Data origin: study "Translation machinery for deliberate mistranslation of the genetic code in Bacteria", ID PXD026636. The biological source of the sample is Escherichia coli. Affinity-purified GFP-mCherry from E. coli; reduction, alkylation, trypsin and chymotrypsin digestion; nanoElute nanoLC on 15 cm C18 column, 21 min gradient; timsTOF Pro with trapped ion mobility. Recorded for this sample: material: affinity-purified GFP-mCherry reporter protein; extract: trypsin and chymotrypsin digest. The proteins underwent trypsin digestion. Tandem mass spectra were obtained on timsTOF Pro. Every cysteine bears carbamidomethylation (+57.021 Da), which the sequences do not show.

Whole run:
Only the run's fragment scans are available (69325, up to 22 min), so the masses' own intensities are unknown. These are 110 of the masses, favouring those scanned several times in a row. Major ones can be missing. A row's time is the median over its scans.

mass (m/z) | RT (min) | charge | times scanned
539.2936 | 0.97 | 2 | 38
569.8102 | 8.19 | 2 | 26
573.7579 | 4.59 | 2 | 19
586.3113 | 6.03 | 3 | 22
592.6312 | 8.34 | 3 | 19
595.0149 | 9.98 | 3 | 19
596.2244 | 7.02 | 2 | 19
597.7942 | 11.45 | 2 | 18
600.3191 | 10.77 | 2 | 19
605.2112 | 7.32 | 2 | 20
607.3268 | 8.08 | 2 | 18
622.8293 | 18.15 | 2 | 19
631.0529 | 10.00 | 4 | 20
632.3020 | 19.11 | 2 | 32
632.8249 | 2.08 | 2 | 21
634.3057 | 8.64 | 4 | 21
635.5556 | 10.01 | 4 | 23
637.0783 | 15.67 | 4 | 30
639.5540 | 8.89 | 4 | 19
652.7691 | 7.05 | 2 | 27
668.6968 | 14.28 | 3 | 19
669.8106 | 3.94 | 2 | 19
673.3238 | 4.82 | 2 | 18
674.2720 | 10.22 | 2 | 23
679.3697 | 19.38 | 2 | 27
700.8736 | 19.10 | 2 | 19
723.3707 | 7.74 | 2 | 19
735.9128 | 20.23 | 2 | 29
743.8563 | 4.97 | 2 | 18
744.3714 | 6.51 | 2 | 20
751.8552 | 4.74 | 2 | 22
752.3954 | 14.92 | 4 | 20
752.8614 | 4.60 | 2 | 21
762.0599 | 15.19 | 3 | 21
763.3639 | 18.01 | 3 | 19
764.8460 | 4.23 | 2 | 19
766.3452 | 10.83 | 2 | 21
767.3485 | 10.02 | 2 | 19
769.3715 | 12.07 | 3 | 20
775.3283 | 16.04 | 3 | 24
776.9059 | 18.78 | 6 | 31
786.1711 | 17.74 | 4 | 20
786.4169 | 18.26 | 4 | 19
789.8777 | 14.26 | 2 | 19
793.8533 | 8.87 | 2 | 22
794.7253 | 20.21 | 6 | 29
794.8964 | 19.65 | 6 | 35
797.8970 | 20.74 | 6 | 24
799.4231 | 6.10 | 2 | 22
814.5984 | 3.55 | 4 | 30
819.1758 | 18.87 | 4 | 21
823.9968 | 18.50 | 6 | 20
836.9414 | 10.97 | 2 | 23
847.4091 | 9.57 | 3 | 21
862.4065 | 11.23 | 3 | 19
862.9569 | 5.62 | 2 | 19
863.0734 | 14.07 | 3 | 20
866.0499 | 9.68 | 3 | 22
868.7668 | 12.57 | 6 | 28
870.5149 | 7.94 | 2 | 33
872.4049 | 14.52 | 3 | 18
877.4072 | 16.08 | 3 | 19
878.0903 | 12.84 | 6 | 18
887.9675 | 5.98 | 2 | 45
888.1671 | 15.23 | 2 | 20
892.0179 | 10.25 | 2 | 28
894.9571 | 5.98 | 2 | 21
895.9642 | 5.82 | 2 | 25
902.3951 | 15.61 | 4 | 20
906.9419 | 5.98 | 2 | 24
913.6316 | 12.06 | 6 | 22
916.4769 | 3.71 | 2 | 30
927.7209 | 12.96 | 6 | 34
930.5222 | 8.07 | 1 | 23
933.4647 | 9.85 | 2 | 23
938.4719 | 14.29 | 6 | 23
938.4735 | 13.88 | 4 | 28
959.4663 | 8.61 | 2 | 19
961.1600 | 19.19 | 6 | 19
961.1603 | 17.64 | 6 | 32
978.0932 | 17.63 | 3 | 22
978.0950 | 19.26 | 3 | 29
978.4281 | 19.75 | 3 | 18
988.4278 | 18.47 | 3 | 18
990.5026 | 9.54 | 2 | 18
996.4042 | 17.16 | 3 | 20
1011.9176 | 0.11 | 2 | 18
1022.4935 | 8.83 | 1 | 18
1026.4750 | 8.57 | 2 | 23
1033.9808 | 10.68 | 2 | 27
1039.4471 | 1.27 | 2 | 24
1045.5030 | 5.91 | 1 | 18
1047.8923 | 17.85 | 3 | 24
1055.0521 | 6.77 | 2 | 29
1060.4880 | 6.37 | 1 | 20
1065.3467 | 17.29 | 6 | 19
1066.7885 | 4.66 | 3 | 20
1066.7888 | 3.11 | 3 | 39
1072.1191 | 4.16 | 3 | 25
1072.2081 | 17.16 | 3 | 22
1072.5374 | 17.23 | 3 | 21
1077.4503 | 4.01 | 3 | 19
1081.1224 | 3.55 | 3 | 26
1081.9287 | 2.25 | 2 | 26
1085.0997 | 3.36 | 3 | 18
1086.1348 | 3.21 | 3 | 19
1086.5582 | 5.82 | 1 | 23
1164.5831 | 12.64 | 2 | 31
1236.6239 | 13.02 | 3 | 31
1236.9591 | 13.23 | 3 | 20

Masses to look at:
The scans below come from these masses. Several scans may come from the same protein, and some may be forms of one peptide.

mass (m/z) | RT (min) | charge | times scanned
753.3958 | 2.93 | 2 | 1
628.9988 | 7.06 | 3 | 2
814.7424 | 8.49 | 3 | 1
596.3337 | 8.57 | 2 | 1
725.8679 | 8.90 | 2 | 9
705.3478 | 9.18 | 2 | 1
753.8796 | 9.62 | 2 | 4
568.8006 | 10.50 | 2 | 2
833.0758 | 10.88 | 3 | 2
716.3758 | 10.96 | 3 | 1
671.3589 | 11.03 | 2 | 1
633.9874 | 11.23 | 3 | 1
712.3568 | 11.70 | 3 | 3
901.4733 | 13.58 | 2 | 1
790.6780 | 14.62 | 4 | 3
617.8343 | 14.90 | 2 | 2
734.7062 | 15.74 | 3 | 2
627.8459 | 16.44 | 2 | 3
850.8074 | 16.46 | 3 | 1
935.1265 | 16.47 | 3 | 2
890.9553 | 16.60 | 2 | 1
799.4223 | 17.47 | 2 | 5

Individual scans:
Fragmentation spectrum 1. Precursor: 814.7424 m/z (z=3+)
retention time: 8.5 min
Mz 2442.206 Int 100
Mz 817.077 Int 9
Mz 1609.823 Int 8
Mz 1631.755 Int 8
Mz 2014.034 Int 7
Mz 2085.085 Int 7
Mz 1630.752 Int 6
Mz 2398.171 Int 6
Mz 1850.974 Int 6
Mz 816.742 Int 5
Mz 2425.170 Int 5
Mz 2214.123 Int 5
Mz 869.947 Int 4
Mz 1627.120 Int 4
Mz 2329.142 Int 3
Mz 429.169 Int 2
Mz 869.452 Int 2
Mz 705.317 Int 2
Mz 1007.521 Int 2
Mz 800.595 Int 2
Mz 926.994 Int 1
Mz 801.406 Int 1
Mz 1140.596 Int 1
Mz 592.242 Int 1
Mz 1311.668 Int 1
Likeliest peptide: (carb)-ANEAYLQGQLGNPKGEDQPNKK (prob. 30%); else something unlisted (prob. 70%)
Protein: Fructose-bisphosphate aldolase class 2 (fbaA, P0AB72), if the peptide is right
Peak identities: 429.169: b4; 592.242: b5; 705.317: b6; 869.452: y16^2; 869.947: y16^2 M+1; 1007.521: y18^2; 1140.596: y10; 1311.668: y12; 1609.823: y15; 1850.974: y17; 2014.034: y18; 2085.085: y19; 2214.123: y20; 2442.206: prec

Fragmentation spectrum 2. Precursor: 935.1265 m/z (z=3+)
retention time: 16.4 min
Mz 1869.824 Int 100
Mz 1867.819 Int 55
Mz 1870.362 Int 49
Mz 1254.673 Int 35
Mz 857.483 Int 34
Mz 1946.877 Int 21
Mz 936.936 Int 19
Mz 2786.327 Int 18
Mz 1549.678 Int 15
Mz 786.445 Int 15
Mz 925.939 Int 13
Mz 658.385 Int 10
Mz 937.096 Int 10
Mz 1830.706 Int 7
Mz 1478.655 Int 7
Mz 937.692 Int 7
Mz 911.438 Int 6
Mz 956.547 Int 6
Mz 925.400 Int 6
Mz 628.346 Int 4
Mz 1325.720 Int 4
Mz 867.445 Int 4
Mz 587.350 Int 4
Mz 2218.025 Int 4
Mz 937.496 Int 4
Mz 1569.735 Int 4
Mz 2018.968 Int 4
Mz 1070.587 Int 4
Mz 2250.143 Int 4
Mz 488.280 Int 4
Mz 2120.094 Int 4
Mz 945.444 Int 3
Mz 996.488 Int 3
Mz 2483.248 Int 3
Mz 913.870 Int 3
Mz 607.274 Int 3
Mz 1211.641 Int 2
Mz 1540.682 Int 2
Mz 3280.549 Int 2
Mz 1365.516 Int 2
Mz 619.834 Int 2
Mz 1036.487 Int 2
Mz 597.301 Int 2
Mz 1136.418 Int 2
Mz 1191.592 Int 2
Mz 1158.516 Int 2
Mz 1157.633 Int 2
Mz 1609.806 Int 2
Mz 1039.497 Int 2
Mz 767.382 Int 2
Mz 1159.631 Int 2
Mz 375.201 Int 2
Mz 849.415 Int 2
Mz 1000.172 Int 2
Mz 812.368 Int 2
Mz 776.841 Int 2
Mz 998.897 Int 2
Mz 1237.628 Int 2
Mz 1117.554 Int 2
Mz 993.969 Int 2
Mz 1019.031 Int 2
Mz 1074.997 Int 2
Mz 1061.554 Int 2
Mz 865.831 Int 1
Likeliest peptide: ASYTMEFLKYDEAPSNVAQAVIEAR (prob. 99%)
Protein: Elongation factor G (fusA, P0A6N0)
Peak identities: 375.201: y3; 488.280: y4; 587.350: y5; 597.301: int(PSNVAQ); 658.385: y6; 786.445: y7; 857.483: y8; 911.438: y24^3; 925.400: b8-H2O; 956.547: y9; 1070.587: y10; 1157.633: y11; 1254.673: y12; 1325.720: y13; 1478.655: b12; 1549.678: b13; 1946.877: b17; 2250.143: y20

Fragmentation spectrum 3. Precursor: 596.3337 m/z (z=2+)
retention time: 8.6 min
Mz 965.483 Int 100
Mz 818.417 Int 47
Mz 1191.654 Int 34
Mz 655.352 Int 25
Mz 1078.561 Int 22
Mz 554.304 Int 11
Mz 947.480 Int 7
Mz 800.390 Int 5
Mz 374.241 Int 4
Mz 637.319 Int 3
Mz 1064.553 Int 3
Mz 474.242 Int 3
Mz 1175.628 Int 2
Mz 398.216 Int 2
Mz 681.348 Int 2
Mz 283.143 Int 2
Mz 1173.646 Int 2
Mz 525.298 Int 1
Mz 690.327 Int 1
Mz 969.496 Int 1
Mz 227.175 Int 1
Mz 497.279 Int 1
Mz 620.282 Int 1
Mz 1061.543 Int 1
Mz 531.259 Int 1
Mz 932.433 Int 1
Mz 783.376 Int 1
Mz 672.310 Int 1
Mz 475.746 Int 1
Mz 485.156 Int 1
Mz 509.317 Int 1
Likeliest peptide: ILFYTGVNHK (prob. 99%)
Protein: Elongation factor G (fusA, P0A6N0)
Peak identities: 227.175: b2; 374.241: b3; 398.216: y3; 474.242: y8-H2O^2; 497.279: y4; 554.304: y5; 655.352: y6; 800.390: y7-H2O; 818.417: y7; 947.480: y8-H2O; 965.483: y8; 1061.543: y9-NH3; 1078.561: y9; 1191.654: prec

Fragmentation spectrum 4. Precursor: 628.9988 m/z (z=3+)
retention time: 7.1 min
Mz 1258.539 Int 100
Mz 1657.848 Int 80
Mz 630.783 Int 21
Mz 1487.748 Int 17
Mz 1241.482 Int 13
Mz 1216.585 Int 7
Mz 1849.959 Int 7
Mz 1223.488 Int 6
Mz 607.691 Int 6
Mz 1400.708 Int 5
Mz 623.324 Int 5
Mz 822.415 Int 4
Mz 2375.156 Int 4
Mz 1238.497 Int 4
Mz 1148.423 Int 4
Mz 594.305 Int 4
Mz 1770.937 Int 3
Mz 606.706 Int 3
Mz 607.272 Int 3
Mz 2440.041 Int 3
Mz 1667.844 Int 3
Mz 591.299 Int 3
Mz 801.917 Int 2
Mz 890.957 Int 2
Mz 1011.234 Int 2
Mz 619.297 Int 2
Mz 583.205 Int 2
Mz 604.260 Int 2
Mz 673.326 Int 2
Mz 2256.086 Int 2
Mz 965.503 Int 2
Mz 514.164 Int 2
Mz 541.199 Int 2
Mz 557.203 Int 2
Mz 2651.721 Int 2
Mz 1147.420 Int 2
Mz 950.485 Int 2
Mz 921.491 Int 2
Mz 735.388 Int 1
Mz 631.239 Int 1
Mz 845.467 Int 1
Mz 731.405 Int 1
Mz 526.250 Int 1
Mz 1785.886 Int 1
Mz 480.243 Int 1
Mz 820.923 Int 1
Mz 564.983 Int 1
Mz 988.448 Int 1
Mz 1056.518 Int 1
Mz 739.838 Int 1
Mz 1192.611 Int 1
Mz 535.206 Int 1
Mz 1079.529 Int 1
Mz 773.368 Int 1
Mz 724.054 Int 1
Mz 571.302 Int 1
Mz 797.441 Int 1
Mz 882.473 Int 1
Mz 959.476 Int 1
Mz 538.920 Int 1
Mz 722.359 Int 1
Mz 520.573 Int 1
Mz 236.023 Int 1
Likeliest peptide: NIGISAHIDAGKTTTTER (prob. 90%)
Protein: Elongation factor G (fusA, P0A6N0)
Peak identities: 623.324: prec-NH3^3; 820.923: y16-NH3^2; 921.491: b9; 1079.529: y10; 1192.611: y11; 1400.708: y13; 1487.748: y14; 1657.848: y16; 1770.937: y17

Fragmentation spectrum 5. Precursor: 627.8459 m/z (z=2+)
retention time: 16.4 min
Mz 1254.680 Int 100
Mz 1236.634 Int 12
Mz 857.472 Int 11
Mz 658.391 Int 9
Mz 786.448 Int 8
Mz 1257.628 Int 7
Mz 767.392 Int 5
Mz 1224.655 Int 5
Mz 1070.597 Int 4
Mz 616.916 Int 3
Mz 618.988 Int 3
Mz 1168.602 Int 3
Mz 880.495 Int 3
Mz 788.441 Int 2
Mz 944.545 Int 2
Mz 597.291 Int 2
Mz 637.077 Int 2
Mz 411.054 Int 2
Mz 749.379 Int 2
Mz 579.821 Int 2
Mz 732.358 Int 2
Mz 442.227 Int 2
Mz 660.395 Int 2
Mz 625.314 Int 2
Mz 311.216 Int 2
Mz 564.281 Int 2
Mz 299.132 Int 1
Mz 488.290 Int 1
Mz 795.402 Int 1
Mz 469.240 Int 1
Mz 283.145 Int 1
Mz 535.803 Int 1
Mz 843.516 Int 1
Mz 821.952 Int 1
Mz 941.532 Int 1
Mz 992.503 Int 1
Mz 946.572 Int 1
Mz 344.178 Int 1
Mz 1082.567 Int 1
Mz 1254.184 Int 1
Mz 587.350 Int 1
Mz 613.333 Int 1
Compared with scan 2, this peptide measures about 1548.68 Da lighter. Shared peaks include scan 2's y4, y5, y6, y7, y8 and y10.
Likeliest peptide: PSNVAQAVIEAR (prob. 99%)
Protein: Elongation factor G (fusA, P0A6N0)
Peak identities: 299.132: b3; 469.240: b5; 488.290: y4; 535.803: y10^2; 587.350: y5; 597.291: b6; 658.391: y6; 767.392: b8; 786.448: y7; 857.472: y8; 880.495: b9; 992.503: b10-NH3; 1070.597: y10; 1254.680: prec

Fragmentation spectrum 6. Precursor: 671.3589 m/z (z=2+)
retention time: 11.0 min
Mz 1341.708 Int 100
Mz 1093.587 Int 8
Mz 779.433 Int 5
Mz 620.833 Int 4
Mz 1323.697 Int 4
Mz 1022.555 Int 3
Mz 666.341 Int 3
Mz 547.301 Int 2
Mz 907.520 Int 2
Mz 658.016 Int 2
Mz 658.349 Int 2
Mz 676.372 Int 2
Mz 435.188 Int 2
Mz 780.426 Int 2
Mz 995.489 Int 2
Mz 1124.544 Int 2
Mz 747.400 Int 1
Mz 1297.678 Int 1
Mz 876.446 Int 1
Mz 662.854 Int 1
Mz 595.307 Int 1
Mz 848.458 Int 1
Likeliest peptide: TFADKLATFEAK (prob. 99%)
Protein: Dye-decolorizing peroxidase YfeX (yfeX, Q8XBI9)
Peak identities: 435.188: b4; 547.301: y10^2; 595.307: y5; 620.833: y11^2; 658.349: b6-H2O; 662.854: prec-NH3^2; 666.341: y6; 676.372: b6; 747.400: b7; 779.433: y7; 848.458: b8; 907.520: y8; 1022.555: y9; 1093.587: y10; 1124.544: b10; 1341.708: prec

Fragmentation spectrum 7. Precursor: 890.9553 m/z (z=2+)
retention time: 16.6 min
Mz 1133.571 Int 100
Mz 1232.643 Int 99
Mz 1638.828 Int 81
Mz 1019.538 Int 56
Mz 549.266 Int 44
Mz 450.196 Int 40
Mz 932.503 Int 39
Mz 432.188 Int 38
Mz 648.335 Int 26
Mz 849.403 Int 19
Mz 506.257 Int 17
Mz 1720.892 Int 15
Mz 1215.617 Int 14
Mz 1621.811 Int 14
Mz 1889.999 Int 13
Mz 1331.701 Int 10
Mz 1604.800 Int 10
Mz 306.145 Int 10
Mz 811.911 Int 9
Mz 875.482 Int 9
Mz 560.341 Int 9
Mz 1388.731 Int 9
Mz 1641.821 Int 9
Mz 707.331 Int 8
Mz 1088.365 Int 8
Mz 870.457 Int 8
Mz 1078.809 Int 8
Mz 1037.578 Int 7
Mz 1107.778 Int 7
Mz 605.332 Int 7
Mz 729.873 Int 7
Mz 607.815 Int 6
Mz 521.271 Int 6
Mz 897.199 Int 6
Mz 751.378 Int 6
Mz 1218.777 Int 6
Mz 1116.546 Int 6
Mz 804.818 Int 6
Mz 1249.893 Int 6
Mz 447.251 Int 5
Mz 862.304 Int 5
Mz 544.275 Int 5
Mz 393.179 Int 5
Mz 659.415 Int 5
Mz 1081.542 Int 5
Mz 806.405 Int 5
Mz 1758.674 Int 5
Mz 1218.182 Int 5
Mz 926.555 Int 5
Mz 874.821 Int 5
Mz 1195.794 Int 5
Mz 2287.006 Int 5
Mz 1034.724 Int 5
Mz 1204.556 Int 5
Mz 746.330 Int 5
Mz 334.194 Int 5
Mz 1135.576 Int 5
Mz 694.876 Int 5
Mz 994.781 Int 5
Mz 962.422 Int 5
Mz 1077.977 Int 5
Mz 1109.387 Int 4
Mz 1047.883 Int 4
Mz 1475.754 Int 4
Likeliest peptide: (carb)-VYSGVVNSGDTVLNSVK (prob. 90%)
Protein: Elongation factor G (fusA, P0A6N0)
Peak identities: 306.145: b2; 393.179: b3; 432.188: b4-H2O; 447.251: y4; 450.196: b4; 521.271: a5; 549.266: b5; 560.341: y5; 607.815: y12-H2O^2; 648.335: b6; 659.415: y6; 694.876: y14^2; 729.873: y15-NH3^2; 849.403: b8; 875.482: y8; 932.503: y9; 1019.538: y10; 1116.546: y11-NH3; 1133.571: y11; 1204.556: b12-NH3; 1215.617: y12-NH3; 1232.643: y12; 1331.701: y13; 1388.731: y14; 1475.754: y15; 1621.811: y16-NH3; 1638.828: y16

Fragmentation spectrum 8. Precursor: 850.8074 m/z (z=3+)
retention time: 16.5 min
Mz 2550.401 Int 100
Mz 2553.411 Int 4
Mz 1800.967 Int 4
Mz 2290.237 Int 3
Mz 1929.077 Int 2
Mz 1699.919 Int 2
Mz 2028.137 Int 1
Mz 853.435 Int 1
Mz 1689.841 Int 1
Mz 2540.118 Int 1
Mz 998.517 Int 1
Likeliest peptide: IFDFVKPGVITGDDVQKVFQVAK (prob. 60%); else something unlisted (prob. 40%)
Protein: Fructose-bisphosphate aldolase class 2 (fbaA, P0AB72), if the peptide is right
Peak identities: 1800.967: y17; 1929.077: y18; 2028.137: y19; 2290.237: y21; 2550.401: prec

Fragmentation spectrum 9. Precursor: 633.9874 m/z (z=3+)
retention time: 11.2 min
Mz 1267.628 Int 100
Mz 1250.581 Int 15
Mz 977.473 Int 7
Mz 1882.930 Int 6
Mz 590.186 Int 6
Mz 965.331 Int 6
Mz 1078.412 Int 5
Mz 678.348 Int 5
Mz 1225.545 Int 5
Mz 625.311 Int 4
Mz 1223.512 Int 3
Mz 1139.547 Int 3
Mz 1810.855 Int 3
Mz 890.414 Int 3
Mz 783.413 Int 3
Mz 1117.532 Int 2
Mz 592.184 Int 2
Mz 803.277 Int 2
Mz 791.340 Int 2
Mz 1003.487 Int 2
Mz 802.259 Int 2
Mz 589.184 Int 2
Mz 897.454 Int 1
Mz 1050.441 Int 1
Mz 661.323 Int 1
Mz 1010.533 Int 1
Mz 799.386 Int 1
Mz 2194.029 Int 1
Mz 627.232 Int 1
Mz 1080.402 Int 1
Likeliest peptide: TSNHHDVVLNWLKEHA (prob. 90%)
Protein: Putative peroxiredoxin bcp (bcp, P0AE54)
Peak identities: 783.413: y6; 791.340: b7; 890.414: b8; 897.454: y7; 1003.487: b9; 1010.533: y8; 1117.532: b10

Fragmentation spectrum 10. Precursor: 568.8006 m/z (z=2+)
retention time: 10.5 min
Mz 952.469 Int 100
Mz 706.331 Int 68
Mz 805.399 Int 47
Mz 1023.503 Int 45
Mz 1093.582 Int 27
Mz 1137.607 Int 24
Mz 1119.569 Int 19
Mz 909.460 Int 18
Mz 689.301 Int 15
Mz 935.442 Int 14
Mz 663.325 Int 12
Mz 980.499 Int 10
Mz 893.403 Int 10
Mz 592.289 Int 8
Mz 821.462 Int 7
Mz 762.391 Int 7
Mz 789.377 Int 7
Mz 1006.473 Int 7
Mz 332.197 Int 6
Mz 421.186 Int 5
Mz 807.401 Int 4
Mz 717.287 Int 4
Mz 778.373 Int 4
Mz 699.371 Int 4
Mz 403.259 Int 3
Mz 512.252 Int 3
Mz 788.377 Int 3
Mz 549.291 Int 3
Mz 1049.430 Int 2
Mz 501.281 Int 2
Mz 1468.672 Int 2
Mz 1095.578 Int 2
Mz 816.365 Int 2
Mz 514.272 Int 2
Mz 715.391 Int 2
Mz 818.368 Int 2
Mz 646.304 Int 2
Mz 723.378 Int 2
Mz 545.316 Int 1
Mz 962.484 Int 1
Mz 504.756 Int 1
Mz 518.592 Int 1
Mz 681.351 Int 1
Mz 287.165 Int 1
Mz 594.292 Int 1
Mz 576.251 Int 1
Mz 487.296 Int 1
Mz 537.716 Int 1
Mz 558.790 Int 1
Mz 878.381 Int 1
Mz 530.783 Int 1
Likeliest peptide: IAFVNK(carb)MDR (prob. 90%)
Protein: Elongation factor G (fusA, P0A6N0)
Peak identities: 332.197: b3; 421.186: y3; 512.252: y8^2; 545.316: b5; 592.289: y4; 689.301: y5-NH3; 706.331: y5; 788.377: y6-NH3; 805.399: y6; 935.442: y7-NH3; 952.469: y7; 962.484: b8; 1006.473: y8-NH3; 1023.503: y8

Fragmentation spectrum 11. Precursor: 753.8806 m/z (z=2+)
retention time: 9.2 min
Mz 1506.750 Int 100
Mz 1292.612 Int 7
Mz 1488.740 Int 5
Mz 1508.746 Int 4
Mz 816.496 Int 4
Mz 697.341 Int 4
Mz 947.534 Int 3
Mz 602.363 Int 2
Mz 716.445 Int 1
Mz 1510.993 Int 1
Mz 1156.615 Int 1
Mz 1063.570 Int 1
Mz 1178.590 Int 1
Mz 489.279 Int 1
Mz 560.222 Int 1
Likeliest peptide: LTDDDMTIIEGKR (prob. 99%)
Protein: UPF0337 protein YjbJ (yjbJ, P68207)
Peak identities: 489.279: y4; 560.222: b5; 602.363: y5; 697.341: y12^2; 816.496: y7; 947.534: y8; 1292.612: y11; 1506.750: prec

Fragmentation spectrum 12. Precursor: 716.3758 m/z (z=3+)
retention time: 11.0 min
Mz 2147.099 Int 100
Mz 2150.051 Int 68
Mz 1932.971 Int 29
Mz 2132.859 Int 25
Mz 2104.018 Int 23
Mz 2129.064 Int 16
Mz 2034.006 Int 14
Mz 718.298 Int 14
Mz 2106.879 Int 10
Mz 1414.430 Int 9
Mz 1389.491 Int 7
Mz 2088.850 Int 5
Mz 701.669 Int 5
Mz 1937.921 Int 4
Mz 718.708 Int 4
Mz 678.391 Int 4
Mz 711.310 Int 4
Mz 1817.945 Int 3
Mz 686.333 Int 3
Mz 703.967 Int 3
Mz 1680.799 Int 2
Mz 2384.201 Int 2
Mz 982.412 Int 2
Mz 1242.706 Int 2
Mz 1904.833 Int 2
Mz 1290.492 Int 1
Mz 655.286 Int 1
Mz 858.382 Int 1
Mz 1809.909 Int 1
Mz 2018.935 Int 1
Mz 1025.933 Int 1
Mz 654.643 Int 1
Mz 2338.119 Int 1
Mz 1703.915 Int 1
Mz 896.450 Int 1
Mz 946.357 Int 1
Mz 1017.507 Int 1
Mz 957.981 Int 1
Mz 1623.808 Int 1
Relative to scan 11, this peptide measures about 640.36 Da heavier. Moved by the same mass, divided by the ion's charge: that scan's y5 to 1242.706 (y11 here), y11 to 1932.971 (y17 here), y12^2 to 1017.507 (y18^2 here).
Likeliest peptide: LTDDDMTIIEGKRDQLVGK (prob. 90%)
Protein: UPF0337 protein YjbJ (yjbJ, P68207)
Peak identities: 678.391: y12^2; 957.981: y17-H2O^2; 1017.507: y18^2; 1242.706: y11; 1817.945: y16; 1932.971: y17; 2034.006: y18; 2147.099: prec

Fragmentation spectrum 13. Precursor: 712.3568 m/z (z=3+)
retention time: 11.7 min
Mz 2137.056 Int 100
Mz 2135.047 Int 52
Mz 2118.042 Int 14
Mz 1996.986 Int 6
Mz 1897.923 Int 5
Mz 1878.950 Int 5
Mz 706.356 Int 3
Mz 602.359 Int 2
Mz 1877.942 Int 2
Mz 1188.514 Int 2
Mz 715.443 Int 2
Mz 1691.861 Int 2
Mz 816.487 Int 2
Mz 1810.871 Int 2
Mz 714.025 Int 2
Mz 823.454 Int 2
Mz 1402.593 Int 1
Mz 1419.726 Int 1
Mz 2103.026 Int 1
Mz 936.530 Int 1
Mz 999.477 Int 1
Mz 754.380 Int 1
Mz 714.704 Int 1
Against scan 11, this peptide measures about 628.30 Da heavier. Shared peaks include scan 11's y5 and y7. Shifted by that mass: that scan's b5 to 1188.514 (b10 here).
Likeliest peptide: EQWGKLTDDDMTIIEGKR (prob. 90%)
Protein: UPF0337 protein YjbJ (yjbJ, P68207)
Peak identities: 602.359: y5; 706.356: prec-H2O^3; 715.443: y6; 816.487: y7; 1188.514: b10; 1402.593: b12-H2O; 1691.861: y15; 1877.942: y16; 1878.950: y16 M+1; 2135.047: prec

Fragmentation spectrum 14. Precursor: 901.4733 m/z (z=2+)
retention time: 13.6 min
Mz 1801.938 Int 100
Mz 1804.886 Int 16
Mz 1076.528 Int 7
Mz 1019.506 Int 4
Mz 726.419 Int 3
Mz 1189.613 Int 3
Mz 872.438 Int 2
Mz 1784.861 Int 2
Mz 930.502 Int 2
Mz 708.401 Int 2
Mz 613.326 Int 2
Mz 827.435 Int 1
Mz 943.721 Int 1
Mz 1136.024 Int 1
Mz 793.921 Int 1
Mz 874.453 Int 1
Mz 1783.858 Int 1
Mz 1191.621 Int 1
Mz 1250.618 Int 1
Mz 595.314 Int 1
Likeliest peptide: AQQATLLGFPHYAAWK (prob. 90%)
Protein: Dipeptidyl carboxypeptidase (dcp, P24171)
Peak identities: 595.314: y10^2; 613.326: b6; 708.401: b7-H2O; 726.419: b7; 872.438: y7; 930.502: b9; 1019.506: y8; 1076.528: y9; 1189.613: y10; 1801.938: prec

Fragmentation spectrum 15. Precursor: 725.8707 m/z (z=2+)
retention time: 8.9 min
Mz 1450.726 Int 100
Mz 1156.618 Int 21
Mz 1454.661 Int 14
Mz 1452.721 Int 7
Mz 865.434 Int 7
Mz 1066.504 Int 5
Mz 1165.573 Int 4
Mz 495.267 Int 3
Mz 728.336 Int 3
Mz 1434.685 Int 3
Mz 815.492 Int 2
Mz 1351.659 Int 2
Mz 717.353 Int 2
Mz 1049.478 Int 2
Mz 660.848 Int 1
Likeliest peptide: VWVSNPSWPNHK (prob. 90%)
Protein: Aspartate aminotransferase (aspC, P00509)
Peak identities: 495.267: y4; 717.353: prec-NH3^2; 865.434: y7; 1049.478: y9-NH3; 1066.504: y9; 1165.573: y10; 1351.659: y11; 1450.726: prec

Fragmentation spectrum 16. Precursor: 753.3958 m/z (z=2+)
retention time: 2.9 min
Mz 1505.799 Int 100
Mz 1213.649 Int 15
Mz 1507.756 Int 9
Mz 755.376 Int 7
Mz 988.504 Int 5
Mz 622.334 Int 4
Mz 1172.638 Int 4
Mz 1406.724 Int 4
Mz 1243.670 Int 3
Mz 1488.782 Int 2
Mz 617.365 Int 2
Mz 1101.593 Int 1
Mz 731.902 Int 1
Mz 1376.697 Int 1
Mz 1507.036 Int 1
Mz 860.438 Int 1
Likeliest peptide: VYAAIEAGDKAAAQK (prob. 90%)
Protein: Small ribosomal subunit protein bS20 (rpsT, P0A7U9)
Peak identities: 622.334: y13^2; 988.504: y10; 1101.593: y11; 1172.638: y12; 1243.670: y13; 1406.724: y14; 1505.799: prec

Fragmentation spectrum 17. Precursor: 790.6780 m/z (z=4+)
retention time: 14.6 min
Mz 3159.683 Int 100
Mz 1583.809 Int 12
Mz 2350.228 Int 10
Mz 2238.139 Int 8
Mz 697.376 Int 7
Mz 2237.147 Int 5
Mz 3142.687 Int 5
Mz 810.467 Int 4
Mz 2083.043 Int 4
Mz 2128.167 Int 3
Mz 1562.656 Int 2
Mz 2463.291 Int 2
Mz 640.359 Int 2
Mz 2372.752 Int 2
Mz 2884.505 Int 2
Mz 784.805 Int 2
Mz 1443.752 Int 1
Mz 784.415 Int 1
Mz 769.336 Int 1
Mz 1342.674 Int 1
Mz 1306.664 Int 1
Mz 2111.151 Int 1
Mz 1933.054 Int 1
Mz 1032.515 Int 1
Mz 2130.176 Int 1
Likeliest peptide: FKEYVHDIPVYLIVHDNPGLLGSGAHLR (prob. 90%)
Protein: Glucokinase (glk, P0A6V9)
Peak identities: 640.359: y6; 697.376: y7; 810.467: y8; 1032.515: b8; 1306.664: y13; 1443.752: y14; 2083.043: b17; 2111.151: y20-NH3; 2128.167: y20; 2237.147: b19; 2238.139: b19 M+1; 2350.228: b20; 2463.291: b21; 2884.505: y26; 3159.683: prec

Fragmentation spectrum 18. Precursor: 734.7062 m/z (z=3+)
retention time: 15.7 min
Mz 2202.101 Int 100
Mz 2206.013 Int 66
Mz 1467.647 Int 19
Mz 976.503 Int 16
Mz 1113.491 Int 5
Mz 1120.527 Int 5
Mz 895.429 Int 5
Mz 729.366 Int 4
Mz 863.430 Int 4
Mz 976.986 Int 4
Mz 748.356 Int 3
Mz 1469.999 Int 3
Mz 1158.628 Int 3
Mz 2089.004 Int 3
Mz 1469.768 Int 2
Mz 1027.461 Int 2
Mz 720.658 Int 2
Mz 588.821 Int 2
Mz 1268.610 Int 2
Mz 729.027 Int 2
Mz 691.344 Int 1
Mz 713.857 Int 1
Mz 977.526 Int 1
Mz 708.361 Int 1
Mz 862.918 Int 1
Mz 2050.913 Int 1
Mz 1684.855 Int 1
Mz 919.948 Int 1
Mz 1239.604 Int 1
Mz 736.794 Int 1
Likeliest peptide: LHNIEQQLLSMFGDTDGKR (prob. 99%)
Protein: Dye-decolorizing peroxidase YfeX (yfeX, Q8XBI9)
Peak identities: 588.821: b10^2; 691.344: y6; 729.027: prec-NH3^3; 729.366: prec-NH3^3 M+1; 748.356: y7; 862.918: y15^2; 863.430: b7; 895.429: y8; 976.503: b8; 1113.491: y10; 1158.628: b10-H2O; 2089.004: y18; 2202.101: prec

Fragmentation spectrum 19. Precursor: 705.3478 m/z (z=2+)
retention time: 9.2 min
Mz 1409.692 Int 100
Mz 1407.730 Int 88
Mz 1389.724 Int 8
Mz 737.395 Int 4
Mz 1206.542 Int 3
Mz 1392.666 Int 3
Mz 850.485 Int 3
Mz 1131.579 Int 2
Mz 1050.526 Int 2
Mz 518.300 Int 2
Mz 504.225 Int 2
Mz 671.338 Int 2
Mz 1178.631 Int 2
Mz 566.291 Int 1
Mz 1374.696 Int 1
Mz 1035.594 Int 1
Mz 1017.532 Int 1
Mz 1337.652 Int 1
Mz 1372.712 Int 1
Likeliest peptide: MFNSDNLRLDGK (prob. 90%)
Protein: 7alpha-hydroxysteroid dehydrogenase (hdhA, P0AET9)
Peak identities: 566.291: y10^2; 1017.532: y9; 1131.579: y10; 1206.542: b10; 1409.692: prec

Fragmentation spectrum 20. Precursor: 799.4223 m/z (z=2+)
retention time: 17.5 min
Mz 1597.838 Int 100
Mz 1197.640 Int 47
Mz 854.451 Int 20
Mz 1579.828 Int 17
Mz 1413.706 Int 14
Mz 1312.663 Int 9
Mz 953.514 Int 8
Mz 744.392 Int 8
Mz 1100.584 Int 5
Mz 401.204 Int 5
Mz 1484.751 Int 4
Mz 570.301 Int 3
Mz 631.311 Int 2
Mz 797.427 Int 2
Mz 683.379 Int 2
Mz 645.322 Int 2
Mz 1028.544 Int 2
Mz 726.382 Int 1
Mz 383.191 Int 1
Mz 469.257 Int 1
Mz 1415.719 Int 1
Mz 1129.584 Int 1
Likeliest peptide: IATDPFVGNLTFFR (prob. 99%)
Protein: Elongation factor G (fusA, P0A6N0)
Peak identities: 383.191: b4-H2O; 401.204: b4; 469.257: y3; 570.301: y4; 645.322: b6; 683.379: y5; 726.382: b7-H2O; 744.392: b7; 797.427: y6; 854.451: y7; 953.514: y8; 1028.544: b10; 1100.584: y9; 1129.584: b11; 1197.640: y10; 1312.663: y11; 1413.706: y12; 1484.751: y13; 1597.838: prec

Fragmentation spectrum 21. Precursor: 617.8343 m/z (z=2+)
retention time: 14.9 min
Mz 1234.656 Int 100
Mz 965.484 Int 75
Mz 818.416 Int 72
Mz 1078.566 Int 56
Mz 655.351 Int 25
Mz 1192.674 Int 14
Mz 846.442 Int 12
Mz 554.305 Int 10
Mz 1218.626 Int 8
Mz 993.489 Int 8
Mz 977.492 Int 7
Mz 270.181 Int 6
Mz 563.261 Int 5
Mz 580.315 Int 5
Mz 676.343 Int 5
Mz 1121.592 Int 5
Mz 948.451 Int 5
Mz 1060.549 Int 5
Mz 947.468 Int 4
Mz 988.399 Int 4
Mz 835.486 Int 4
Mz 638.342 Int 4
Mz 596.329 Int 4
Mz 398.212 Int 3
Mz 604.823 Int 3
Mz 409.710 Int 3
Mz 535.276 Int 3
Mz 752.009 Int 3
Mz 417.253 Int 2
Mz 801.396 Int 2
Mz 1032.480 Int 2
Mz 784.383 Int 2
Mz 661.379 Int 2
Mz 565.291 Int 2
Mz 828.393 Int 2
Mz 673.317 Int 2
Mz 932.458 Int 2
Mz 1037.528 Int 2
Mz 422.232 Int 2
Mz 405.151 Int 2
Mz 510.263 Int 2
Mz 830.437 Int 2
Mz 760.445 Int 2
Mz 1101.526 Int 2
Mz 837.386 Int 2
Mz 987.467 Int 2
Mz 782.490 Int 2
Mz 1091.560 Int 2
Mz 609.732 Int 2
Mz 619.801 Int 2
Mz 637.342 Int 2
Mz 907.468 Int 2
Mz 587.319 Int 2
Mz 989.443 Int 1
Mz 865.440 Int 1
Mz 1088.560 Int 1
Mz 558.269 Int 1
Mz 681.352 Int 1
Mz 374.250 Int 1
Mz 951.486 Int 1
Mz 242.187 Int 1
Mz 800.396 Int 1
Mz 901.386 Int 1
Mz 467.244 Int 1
Against scan 3, the neutral mass is about 43.00 Da heavier. Recurring here: scan 3's y3, y5, y6, y7, y8 and y9. Shifted by that mass: scan 3's b2 to 270.181, b3 to 417.253.
Likeliest peptide: (carb)-ILFYTGVNHK (prob. 85%); else something unlisted (prob. 15%)
Protein: Elongation factor G (fusA, P0A6N0)
Peak identities: 242.187: a2; 270.181: b2; 398.212: y3; 409.710: y7^2; 417.253: b3; 554.305: y5; 580.315: b4; 637.342: y6-H2O; 655.351: y6; 681.352: b5; 800.396: y7-H2O; 801.396: y7-NH3; 818.416: y7; 947.468: y8-H2O; 948.451: y8-NH3; 951.486: b8; 965.484: y8; 1060.549: y9-H2O; 1078.566: y9; 1088.560: b9; 1234.656: prec

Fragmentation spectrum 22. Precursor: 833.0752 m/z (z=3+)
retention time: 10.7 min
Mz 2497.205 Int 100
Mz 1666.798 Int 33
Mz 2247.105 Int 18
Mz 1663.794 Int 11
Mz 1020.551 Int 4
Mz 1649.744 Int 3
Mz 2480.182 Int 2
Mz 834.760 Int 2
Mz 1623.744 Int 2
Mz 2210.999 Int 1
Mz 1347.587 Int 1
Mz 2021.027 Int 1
Likeliest peptide: YSPELDSHGQYSLPASGKYELR (prob. 60%); else something unlisted (prob. 40%)
Protein: Inhibitor of g-type lysozyme (pliG, P76002), if the peptide is right
Peak identities: 1020.551: y9; 2021.027: y18; 2247.105: y20; 2497.205: prec

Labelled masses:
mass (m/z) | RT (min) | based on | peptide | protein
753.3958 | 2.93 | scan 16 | VYAAIEAGDKAAAQK | rpsT
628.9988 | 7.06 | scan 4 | NIGISAHIDAGKTTTTER | fusA
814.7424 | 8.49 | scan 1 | (carb)-ANEAYLQGQLGNPKGEDQPNKK (only a guess) | fbaA, if the peptide is right
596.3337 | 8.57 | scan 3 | ILFYTGVNHK | fusA
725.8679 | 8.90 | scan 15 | VWVSNPSWPNHK | aspC
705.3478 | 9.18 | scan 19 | MFNSDNLRLDGK | hdhA
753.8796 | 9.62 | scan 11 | LTDDDMTIIEGKR | yjbJ
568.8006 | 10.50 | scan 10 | IAFVNK(carb)MDR | fusA
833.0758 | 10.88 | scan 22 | YSPELDSHGQYSLPASGKYELR (uncertain) | pliG, if the peptide is right
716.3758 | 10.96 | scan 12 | LTDDDMTIIEGKRDQLVGK | yjbJ
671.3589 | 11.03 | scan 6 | TFADKLATFEAK | yfeX
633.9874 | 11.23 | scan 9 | TSNHHDVVLNWLKEHA | bcp
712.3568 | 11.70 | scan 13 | EQWGKLTDDDMTIIEGKR | yjbJ
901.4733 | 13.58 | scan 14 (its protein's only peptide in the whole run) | AQQATLLGFPHYAAWK | dcp (rests on one peptide)
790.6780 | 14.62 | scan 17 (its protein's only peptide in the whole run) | FKEYVHDIPVYLIVHDNPGLLGSGAHLR | glk (rests on one peptide)
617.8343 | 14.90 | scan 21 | (carb)-ILFYTGVNHK | fusA
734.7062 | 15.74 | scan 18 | LHNIEQQLLSMFGDTDGKR | yfeX
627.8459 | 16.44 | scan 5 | PSNVAQAVIEAR | fusA
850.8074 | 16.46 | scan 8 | IFDFVKPGVITGDDVQKVFQVAK (uncertain) | fbaA, if the peptide is right
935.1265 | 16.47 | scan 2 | ASYTMEFLKYDEAPSNVAQAVIEAR | fusA
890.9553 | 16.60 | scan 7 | (carb)-VYSGVVNSGDTVLNSVK | fusA
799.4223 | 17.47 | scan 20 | IATDPFVGNLTFFR | fusA

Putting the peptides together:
- Scans 2, 3, 4, 5, 7, 10, 20 and 21: 7 peptides of Elongation factor G (fusA, P0A6N0). These scans cover residues 12-39, 138-146, 324-354 and 678-702 of its 704 residues.
- Scans 6 and 18: 2 peptides of Dye-decolorizing peroxidase YfeX (yfeX, Q8XBI9). These scans cover residues 36-47 and 255-273 of its 299 residues.
- Scans 11, 12 and 13: 3 peptides of UPF0337 protein YjbJ (yjbJ, P68207). These scans cover residues 19-42 of its 69 residues.